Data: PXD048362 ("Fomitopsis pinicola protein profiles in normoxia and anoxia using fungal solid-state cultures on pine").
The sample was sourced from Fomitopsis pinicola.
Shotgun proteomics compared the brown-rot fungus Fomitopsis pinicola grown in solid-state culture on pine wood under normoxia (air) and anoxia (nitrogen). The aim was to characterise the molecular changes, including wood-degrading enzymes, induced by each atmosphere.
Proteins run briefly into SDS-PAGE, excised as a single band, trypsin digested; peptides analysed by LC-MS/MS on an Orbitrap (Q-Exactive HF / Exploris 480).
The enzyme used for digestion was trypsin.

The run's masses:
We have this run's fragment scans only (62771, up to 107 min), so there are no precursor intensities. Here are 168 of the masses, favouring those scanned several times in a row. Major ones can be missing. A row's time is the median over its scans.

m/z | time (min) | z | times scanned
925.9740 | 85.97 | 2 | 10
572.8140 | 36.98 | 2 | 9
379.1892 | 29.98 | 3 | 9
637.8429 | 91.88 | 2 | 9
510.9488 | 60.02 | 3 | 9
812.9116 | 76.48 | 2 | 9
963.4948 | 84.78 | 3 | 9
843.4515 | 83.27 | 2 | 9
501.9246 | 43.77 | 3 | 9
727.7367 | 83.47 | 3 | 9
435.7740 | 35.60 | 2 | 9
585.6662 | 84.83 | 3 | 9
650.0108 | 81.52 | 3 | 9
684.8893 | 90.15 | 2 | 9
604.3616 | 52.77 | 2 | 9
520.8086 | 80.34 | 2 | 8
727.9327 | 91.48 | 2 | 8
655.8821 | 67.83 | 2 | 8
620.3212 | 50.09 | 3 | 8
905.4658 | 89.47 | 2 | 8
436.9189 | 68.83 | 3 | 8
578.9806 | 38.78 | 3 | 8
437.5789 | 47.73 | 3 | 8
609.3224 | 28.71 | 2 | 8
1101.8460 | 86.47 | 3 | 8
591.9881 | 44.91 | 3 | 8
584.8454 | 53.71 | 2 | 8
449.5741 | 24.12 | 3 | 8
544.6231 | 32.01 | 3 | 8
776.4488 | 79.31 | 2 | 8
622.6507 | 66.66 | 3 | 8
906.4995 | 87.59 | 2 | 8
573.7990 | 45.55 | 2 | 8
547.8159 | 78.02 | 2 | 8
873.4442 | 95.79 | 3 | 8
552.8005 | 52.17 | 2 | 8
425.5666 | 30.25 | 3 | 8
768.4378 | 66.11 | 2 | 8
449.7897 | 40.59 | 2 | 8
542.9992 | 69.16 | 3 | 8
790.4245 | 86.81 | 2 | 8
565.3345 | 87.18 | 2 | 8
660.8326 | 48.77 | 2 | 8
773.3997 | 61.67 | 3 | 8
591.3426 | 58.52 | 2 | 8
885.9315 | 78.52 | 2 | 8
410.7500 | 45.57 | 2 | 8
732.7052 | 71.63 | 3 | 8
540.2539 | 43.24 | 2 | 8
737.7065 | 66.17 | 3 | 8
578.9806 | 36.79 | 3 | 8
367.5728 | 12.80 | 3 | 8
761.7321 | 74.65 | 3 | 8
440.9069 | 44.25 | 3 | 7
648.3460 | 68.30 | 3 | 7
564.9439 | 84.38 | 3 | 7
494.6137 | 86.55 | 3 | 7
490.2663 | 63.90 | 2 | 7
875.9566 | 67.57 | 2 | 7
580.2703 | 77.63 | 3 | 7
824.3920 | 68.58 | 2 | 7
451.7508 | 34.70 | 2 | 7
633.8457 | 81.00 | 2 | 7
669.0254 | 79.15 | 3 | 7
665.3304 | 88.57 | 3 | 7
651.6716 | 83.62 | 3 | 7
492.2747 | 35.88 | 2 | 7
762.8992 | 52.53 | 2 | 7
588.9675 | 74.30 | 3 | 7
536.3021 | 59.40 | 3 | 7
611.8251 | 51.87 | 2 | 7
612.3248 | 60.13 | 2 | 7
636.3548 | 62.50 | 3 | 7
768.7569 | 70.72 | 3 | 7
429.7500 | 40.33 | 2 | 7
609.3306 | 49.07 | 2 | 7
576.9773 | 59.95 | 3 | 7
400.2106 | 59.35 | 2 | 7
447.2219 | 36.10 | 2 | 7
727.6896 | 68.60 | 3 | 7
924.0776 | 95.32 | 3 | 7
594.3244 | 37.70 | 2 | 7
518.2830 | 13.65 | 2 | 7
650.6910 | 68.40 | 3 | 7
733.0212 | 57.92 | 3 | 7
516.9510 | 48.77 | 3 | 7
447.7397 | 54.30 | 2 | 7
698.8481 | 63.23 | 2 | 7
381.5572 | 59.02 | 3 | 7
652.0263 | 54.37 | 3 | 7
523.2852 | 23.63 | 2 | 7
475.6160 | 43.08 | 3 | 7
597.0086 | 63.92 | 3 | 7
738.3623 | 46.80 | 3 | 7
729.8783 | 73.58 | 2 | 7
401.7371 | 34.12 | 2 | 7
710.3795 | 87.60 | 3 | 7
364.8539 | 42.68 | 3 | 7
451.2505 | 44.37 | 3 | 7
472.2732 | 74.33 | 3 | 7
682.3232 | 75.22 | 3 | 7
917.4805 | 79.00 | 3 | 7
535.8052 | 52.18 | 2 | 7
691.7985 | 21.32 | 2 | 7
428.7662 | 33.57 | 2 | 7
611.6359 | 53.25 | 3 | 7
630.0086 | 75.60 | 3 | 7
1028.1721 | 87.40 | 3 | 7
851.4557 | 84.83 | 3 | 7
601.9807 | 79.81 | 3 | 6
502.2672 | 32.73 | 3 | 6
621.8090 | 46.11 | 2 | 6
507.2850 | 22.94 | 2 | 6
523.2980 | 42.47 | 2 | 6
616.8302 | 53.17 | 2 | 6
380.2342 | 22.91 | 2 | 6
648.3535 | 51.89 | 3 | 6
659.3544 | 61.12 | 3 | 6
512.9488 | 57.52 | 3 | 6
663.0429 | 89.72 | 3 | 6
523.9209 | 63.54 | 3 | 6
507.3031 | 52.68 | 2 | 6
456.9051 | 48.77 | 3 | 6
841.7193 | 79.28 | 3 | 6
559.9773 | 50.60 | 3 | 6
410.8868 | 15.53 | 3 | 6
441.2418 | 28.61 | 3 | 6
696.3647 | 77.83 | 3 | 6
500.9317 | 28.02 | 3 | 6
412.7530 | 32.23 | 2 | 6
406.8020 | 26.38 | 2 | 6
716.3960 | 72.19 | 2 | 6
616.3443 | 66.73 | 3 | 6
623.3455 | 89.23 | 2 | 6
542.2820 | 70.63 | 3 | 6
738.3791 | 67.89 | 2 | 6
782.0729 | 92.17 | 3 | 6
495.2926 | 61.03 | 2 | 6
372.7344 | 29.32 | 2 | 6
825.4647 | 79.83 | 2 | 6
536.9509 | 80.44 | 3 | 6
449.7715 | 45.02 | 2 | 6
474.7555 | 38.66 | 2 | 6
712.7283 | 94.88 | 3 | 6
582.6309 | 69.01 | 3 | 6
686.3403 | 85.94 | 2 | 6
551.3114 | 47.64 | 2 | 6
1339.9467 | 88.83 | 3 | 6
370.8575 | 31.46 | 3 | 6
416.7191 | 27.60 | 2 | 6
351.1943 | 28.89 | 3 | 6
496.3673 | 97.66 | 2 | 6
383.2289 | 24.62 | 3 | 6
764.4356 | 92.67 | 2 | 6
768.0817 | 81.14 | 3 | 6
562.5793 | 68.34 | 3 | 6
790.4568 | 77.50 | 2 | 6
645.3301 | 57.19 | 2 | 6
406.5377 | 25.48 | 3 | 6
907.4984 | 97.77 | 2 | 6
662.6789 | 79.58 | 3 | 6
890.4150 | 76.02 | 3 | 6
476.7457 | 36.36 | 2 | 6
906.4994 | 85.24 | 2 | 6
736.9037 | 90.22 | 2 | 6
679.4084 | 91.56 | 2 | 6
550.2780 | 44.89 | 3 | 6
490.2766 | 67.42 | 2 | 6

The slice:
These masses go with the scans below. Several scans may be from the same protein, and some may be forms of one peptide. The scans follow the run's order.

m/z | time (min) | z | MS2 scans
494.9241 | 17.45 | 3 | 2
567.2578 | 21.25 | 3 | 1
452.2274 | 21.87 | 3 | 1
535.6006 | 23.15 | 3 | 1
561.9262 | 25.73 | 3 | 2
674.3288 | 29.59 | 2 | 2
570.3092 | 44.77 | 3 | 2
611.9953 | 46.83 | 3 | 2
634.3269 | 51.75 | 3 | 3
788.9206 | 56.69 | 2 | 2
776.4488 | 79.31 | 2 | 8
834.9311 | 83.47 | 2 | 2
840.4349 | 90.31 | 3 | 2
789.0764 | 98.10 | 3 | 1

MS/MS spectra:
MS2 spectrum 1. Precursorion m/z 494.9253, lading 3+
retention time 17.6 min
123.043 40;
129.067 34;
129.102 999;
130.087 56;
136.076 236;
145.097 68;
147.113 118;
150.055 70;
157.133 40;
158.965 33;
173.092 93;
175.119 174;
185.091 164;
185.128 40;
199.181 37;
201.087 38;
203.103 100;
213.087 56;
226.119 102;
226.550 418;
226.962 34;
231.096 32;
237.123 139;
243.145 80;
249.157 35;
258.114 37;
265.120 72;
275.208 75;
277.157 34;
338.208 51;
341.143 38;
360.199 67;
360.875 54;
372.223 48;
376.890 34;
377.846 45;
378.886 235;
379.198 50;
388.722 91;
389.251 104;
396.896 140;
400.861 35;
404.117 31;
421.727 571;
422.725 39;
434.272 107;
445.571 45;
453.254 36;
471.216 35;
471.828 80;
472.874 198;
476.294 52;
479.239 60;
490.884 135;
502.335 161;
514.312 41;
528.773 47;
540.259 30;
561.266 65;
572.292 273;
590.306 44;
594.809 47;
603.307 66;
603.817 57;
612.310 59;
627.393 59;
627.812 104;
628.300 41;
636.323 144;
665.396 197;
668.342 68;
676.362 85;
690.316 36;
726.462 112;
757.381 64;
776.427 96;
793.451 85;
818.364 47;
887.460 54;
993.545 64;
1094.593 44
Annotated peaks:
y1 +K 147.113
y2 +K 275.208
y3 +N 389.251
y4 +L 502.335
y5 +Y 665.396
y6 +Q 793.451
y8 +AE 993.545
y9 +T 1094.593
y10^2+ +E 612.310
y11^2+ +K 676.362
b5 561.266
b6 +E 690.316
b7 +Q 818.364
y1-H2O 129.102
y1-NH3 130.087
y3-NH3 372.223
y6-NH3 776.427
y6-NH3^2+ 388.722
y10-H2O^2+ 603.307
Y immonium 136.076
Proposed sequence: MKETAEQYLNKK, 99%
Protein: Iron-sulfur cluster biogenesis chaperone, mitochondrial (FOMPIDRAFT_1044710, S8G810, Fomitopsis schrenkii)

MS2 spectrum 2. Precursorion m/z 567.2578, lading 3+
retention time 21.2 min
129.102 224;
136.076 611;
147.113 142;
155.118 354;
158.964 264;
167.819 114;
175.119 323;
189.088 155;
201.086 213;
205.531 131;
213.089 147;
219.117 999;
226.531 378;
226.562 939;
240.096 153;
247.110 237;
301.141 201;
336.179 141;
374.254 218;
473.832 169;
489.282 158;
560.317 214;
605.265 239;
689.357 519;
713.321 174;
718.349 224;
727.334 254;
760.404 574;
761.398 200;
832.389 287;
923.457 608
Annotated peaks:
y1 +R 175.119
y3 +KA 374.254
y4 +D 489.282
y5 +A 560.317
y6 +E 689.357
y7 +A 760.404
y8 +Y 923.457
y13^2+ 727.334
b2 +M(ox)V 247.110
y6-H2O^2+ 336.179
a2 219.117
AE internal 201.086
Y immonium 136.076
Proposed sequence: M(ox)VSDAEQYAEADKAR, 99%
Protein: Iron-sulfur cluster biogenesis chaperone, mitochondrial (FOMPIDRAFT_1044710, S8G810, Fomitopsis schrenkii)

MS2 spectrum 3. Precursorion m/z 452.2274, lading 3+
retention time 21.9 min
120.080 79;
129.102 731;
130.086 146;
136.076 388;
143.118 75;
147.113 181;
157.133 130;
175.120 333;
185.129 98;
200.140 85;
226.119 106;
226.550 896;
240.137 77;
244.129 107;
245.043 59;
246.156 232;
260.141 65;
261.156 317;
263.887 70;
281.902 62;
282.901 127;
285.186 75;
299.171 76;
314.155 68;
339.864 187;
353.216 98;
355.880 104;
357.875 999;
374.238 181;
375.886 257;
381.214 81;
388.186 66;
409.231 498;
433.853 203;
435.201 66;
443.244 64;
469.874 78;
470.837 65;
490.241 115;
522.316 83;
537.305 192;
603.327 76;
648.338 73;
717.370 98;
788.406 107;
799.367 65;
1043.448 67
Against scan 1, this peptide measures about 128.09 Da lighter. The peaks in common include scan 1's y1. Moved by the same mass: that scan's y3 to 261.156 (y2 here), y4 to 374.238 (y3 here), y5 to 537.305 (y4 here).
Annotated peaks:
y1 +K 147.113
y2 +N 261.156
y3 +L 374.238
y4 +Y 537.305
b2 +MK 260.141
b4 +ET 490.241
y1-H2O 129.102
y1-NH3 130.086
y2-NH3 244.129
y5-NH3 648.338
Y immonium 136.076
Proposed sequence: MKETAEQYLNK, 99%
Protein: Iron-sulfur cluster biogenesis chaperone, mitochondrial (FOMPIDRAFT_1044710, S8G810, Fomitopsis schrenkii)

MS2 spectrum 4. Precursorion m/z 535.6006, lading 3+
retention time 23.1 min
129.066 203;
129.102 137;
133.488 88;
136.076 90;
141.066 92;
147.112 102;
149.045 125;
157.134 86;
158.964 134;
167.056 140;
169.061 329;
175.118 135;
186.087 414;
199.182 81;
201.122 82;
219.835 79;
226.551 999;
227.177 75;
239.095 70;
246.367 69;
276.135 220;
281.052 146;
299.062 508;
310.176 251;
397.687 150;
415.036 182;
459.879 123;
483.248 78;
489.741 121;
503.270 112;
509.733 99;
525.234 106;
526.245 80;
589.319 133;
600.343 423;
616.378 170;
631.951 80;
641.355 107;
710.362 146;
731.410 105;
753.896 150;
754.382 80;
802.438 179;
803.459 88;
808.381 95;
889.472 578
Annotated peaks:
y1 +K 147.112
y5 616.378
y6 +D 731.410
y7 +A 802.438
y8 +S 889.472
y14^2+ 710.362
b2 +GQ 186.087
y1-H2O 129.102
b2-NH3 169.061
Proposed sequence: GQAGDSSISADAIREK, 90%
Protein: Iron-sulfur cluster biogenesis chaperone, mitochondrial (FOMPIDRAFT_1044710, S8G810, Fomitopsis schrenkii)

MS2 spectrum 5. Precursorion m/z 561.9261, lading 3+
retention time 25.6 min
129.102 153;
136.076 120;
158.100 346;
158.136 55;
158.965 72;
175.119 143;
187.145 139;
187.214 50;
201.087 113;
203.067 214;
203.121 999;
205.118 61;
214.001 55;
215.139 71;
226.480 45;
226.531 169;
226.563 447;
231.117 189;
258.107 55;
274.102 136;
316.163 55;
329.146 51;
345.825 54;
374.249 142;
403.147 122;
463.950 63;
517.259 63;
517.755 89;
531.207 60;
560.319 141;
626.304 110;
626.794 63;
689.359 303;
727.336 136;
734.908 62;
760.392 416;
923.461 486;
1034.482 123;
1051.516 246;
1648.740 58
Against scan 2, this peptide measures about 16.00 Da lighter. The peaks in common include scan 2's y1, y3, y5, y6, y7, y8 and y13^2+. Moved by the same mass: that scan's b2 to 231.117.
Annotated peaks:
y1 +R 175.119
y3 +KA 374.249
y5 +AD 560.319
y6 +E 689.359
y7 +A 760.392
y8 +Y 923.461
y9 +Q 1051.516
y11^2+ +AE 626.304
y13^2+ +SD 727.336
b2 +MV 231.117
y9-NH3 1034.482
y9-H2O^2+ 517.259
y9-NH3^2+ 517.755
a2 203.121
AE internal 201.087
SD internal 203.067
EQ internal 258.107
SDA internal 274.102
AEQ internal 329.146
SDAE internal 403.147
Y immonium 136.076
Proposed sequence: MVSDAEQYAEADKAR, 99%
Protein: Iron-sulfur cluster biogenesis chaperone, mitochondrial (FOMPIDRAFT_1044710, S8G810, Fomitopsis schrenkii)

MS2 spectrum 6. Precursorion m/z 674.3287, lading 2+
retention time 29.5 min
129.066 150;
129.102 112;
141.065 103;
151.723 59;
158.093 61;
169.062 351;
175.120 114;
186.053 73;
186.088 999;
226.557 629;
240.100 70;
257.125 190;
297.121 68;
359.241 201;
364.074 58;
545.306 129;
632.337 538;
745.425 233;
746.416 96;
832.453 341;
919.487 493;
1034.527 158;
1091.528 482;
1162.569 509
Relative to scan 4, the neutral mass is about 257.14 Da lighter. The peaks in common include that scan's b2. Shifted by that mass: scan 4's y5 to 359.241 (y3 here), y7 to 545.306 (y5 here), y8 to 632.337 (y6 here).
Annotated peaks:
y1 +R 175.120
y3 +AI 359.241
y5 +AD 545.306
y6 +S 632.337
y7 +I 745.425
y8 +S 832.453
y9 +S 919.487
y11 +GD 1091.528
y12 +A 1162.569
b2 +GQ 186.088
b3 +A 257.125
b2-NH3 169.062
b3-NH3 240.100
b4-NH3 297.121
a2 158.093
AG internal 129.066
Proposed sequence: GQAGDSSISADAIR, 99%
Protein: Iron-sulfur cluster biogenesis chaperone, mitochondrial (FOMPIDRAFT_1044710, S8G810, Fomitopsis schrenkii)

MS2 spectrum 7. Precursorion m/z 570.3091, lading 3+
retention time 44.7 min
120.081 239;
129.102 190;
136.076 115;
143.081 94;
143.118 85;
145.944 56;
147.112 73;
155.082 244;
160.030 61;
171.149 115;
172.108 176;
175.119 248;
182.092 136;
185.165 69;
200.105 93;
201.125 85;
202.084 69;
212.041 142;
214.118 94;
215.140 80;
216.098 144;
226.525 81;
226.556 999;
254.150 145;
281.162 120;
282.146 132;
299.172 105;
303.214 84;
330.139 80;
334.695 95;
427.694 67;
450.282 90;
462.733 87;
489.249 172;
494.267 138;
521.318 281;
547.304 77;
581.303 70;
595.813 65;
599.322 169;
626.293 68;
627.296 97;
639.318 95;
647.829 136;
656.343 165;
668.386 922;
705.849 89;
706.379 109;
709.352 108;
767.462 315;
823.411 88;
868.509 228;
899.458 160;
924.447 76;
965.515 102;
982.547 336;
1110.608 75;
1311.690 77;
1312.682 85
Annotated peaks:
y1 +R 175.119
y2 +K 303.214
y3 +F 450.282
y4 +A 521.318
y5 +F 668.386
y5^2+ 334.695
y6 +V 767.462
y7 +T 868.509
y8 +N 982.547
y9 +Q 1110.608
y11 +NS 1311.690
y11^2+ 656.343
b2 +QA 200.105
b3 +V 299.172
b6 +VNS 599.322
y8-NH3 965.515
y11-NH3^2+ 647.829
b2-H2O 182.092
b3-H2O 281.162
b3-NH3 282.146
b5-H2O 494.267
b6-H2O 581.303
b7-H2O 709.352
b8-H2O 823.411
b9-H2O 924.447
a2 172.108
TV internal 201.125
NS internal 202.084
VN internal 214.118
SQ internal 216.098
NSQ internal 330.139
F immonium 120.081
Proposed sequence: QAVVNSQNTVFAFKR, 99%
Protein: Iron-sulfur cluster biogenesis chaperone, mitochondrial (FOMPIDRAFT_1044710, S8G810, Fomitopsis schrenkii)

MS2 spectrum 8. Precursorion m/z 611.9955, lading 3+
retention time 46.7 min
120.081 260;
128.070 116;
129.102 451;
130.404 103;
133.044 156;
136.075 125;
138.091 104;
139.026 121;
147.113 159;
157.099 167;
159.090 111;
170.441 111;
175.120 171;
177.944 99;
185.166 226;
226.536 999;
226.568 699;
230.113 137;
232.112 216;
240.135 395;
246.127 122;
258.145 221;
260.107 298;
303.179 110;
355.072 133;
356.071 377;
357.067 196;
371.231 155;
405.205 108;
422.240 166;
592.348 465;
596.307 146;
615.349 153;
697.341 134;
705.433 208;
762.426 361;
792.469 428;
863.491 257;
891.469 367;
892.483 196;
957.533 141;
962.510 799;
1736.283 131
Annotated peaks:
y1 +K 147.113
y2^2+ +Q 138.091
y3 +F 422.240
y5 +GL 592.348
y6 +L 705.433
y7 +S 792.469
y8 +A 863.491
b2 +EK 258.145
b3 +I 371.231
y1-H2O 129.102
b2-H2O 240.135
b5-H2O 596.307
b6-H2O 697.341
F immonium 120.081
Proposed sequence: EKINETQQASLGLFQK, 99%
Protein: Iron-sulfur cluster biogenesis chaperone, mitochondrial (FOMPIDRAFT_1044710, S8G810, Fomitopsis schrenkii)
Another precursor seems to contribute: VC(cam)AEFAQLGAR/2 at m/z 611.31, with y1 175.120, b2 260.107, y3 303.179, y7 762.426, y8 891.469, y9 962.510

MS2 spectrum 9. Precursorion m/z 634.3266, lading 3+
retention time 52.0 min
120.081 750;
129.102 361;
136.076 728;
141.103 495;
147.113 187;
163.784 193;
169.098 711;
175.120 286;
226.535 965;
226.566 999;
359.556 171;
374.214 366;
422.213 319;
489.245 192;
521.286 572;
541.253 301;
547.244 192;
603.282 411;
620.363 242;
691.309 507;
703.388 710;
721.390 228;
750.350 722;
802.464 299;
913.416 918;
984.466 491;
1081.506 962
Annotated peaks:
y1 +R 175.120
y3 +AQ 374.214
y4 +D 489.245
y5 +N 603.282
y6 +F 750.350
y7 +Y 913.416
y8 +A 984.466
y9 +P 1081.506
y9^2+ 541.253
b4 422.213
b5 +V 521.286
b6 +V 620.363
b7 +T 721.390
b7-H2O 703.388
b8-H2O 802.464
PA-CO internal 141.103
PA internal 169.098
F immonium 120.081
Y immonium 136.076
Proposed sequence: VNHAVVTVPAYFNDAQR, 99%
Protein: Iron-sulfur cluster biogenesis chaperone, mitochondrial (FOMPIDRAFT_1044710, S8G810, Fomitopsis schrenkii)

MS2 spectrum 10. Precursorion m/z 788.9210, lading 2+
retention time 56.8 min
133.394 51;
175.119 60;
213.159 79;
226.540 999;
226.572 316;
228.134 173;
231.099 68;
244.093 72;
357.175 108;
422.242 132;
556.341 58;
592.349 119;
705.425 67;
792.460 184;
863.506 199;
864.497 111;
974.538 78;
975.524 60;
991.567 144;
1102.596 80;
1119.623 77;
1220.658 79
Against scan 8, the neutral mass is about 257.14 Da lighter. Shared peaks include scan 8's y3, y5, y6, y7 and y8.
Annotated peaks:
y3 +FQK 422.242
y5 +GL 592.349
y6 +L 705.425
y7 +S 792.460
y8 +A 863.506
y9 +Q 991.567
y10 +Q 1119.623
y11 +T 1220.658
b2 +IN 228.134
b3 +E 357.175
y9-NH3 974.538
y10-NH3 1102.596
ET internal 231.099
NE internal 244.093
Proposed sequence: INETQQASLGLFQK, 99%
Protein: Iron-sulfur cluster biogenesis chaperone, mitochondrial (FOMPIDRAFT_1044710, S8G810, Fomitopsis schrenkii)

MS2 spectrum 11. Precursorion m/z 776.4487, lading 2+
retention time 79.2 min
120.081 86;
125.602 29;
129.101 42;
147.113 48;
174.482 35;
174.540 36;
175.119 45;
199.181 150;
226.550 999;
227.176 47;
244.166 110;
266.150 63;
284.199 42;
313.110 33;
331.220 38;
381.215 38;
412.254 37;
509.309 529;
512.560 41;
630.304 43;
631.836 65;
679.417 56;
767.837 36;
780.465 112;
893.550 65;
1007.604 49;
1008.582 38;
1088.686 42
Annotated peaks:
y1 +K 147.113
y2 +P 244.166
y4 +PA 412.254
y5 +P 509.309
y7 +GI 679.417
y8 +T 780.465
y9 +L 893.550
y10 +N 1007.604
b2 +LL 227.176
b3 +G 284.199
y1-H2O 129.101
b4-NH3 381.215
a2 199.181
PPA internal 266.150
F immonium 120.081
Proposed sequence: LLGNFNLTGIPPAPK, 99%
Protein: Iron-sulfur cluster biogenesis chaperone, mitochondrial (FOMPIDRAFT_1044710, S8G810, Fomitopsis schrenkii)

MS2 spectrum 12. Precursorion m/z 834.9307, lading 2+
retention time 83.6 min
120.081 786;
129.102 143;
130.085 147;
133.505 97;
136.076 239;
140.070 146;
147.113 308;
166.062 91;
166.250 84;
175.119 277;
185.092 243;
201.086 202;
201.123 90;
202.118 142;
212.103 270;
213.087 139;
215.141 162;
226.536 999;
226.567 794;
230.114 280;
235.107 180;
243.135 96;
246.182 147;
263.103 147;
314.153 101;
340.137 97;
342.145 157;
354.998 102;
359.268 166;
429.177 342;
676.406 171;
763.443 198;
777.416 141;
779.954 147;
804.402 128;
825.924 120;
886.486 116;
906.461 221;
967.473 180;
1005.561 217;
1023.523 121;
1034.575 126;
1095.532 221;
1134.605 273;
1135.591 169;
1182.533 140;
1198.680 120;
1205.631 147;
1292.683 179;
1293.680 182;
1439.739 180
Annotated peaks:
y1 +K 147.113
y2 +V 246.182
y3 +L 359.268
y6 +SMV 676.406
y7 +S 763.443
y9 +EL 1005.561
y10 +E 1134.605
y11 +A 1205.631
y12 +S 1292.683
y13 +F 1439.739
b2 +QT 230.114
y1-H2O 129.102
y1-NH3 130.085
b2-H2O 212.103
b2-NH3 213.087
a2 202.118
p-H2O^2+ 825.924
F immonium 120.081
y12 13C 1293.680
Proposed sequence: QTFSAEELSSMVLVK, 99%
Protein: Iron-sulfur cluster biogenesis chaperone, mitochondrial (FOMPIDRAFT_1044710, S8G810, Fomitopsis schrenkii)

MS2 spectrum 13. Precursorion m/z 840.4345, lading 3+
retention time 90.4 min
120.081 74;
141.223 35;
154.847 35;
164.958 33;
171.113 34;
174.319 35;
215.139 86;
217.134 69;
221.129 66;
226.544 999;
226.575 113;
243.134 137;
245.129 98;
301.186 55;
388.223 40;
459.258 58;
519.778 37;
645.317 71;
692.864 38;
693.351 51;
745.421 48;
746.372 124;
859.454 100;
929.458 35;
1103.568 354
Annotated peaks:
y3 +GPK 301.186
y4 +S 388.223
y5 +A 459.258
y7 +AD 645.317
y8 +T 746.372
y9 +I 859.454
y11 +PF 1103.568
b2 +IE 243.134
y5-H2O^2+ 221.129
b9-H2O 929.458
a2 215.139
PF-CO internal 217.134
PF internal 245.129
F immonium 120.081
Proposed sequence: IELSSTSQTEINLPFITADASGPK, 90%
Protein: Iron-sulfur cluster biogenesis chaperone, mitochondrial (FOMPIDRAFT_1044710, S8G810, Fomitopsis schrenkii)

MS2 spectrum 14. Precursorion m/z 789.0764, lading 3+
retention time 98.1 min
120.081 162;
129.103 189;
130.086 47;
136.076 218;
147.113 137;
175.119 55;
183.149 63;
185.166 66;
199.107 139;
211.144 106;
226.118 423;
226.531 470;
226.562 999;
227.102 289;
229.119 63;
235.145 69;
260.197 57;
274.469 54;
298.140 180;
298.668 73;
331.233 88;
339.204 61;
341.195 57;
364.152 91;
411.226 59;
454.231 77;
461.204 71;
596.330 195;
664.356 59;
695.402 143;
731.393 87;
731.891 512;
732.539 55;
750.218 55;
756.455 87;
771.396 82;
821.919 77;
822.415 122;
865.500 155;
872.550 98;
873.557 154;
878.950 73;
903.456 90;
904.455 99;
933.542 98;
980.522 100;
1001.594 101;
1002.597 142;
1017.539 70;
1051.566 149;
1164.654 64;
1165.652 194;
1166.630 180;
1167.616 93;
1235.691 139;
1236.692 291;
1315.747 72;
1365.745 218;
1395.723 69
Annotated peaks:
y1 +R 175.119
y5 596.330
y5^2+ 298.668
y6 +V 695.402
y8 +GI 865.500
y9 +D 980.522
y10 +A 1051.566
y14^2+ 771.396
y15^2+ +T 821.919
a2 129.103
F immonium 120.081
y15^2+ 13C 822.415
Proposed sequence: GVPQIDITFDIDADGIVHVNAR, 90%
Protein: Iron-sulfur cluster biogenesis chaperone, mitochondrial (FOMPIDRAFT_1044710, S8G810, Fomitopsis schrenkii)
Another precursor seems to contribute: IPEAYESLILDALK/2 at m/z 787.94, with y1 147.113, b2 211.144, y2 260.197, y3 331.233, b4 411.226, y8 872.550, y9 1001.594, y10 1164.654, y11 1235.691

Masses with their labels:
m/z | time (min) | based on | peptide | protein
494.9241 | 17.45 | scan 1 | MKETAEQYLNKK | Iron-sulfur cluster biogenesis chaperone, mitochondrial (S8G810)
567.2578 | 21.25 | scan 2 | M(ox)VSDAEQYAEADKAR | Iron-sulfur cluster biogenesis chaperone, mitochondrial (S8G810)
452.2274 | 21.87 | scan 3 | MKETAEQYLNK | Iron-sulfur cluster biogenesis chaperone, mitochondrial (S8G810)
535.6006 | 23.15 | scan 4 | GQAGDSSISADAIREK | Iron-sulfur cluster biogenesis chaperone, mitochondrial (S8G810)
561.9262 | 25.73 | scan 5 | MVSDAEQYAEADKAR | Iron-sulfur cluster biogenesis chaperone, mitochondrial (S8G810)
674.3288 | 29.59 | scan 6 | GQAGDSSISADAIR | Iron-sulfur cluster biogenesis chaperone, mitochondrial (S8G810)
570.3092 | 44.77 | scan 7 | QAVVNSQNTVFAFKR | Iron-sulfur cluster biogenesis chaperone, mitochondrial (S8G810)
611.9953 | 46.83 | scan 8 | EKINETQQASLGLFQK | Iron-sulfur cluster biogenesis chaperone, mitochondrial (S8G810)
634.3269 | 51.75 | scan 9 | VNHAVVTVPAYFNDAQR | Iron-sulfur cluster biogenesis chaperone, mitochondrial (S8G810)
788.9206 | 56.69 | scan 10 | INETQQASLGLFQK | Iron-sulfur cluster biogenesis chaperone, mitochondrial (S8G810)
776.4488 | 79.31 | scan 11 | LLGNFNLTGIPPAPK | Iron-sulfur cluster biogenesis chaperone, mitochondrial (S8G810)
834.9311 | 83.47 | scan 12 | QTFSAEELSSMVLVK | Iron-sulfur cluster biogenesis chaperone, mitochondrial (S8G810)
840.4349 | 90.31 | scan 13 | IELSSTSQTEINLPFITADASGPK | Iron-sulfur cluster biogenesis chaperone, mitochondrial (S8G810)
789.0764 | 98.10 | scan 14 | GVPQIDITFDIDADGIVHVNAR | Iron-sulfur cluster biogenesis chaperone, mitochondrial (S8G810)

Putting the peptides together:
- Scans 1, 2, 3, 4, 5, 6, 7, 8, 9, 10, 11, 12, 13 and 14: 13 peptides of Iron-sulfur cluster biogenesis chaperone, mitochondrial (FOMPIDRAFT_1044710, S8G810, Fomitopsis schrenkii). These scans cover residues 90-104, 145-188, 303-326, 485-521, 547-561 and 611-640 of its 666 residues.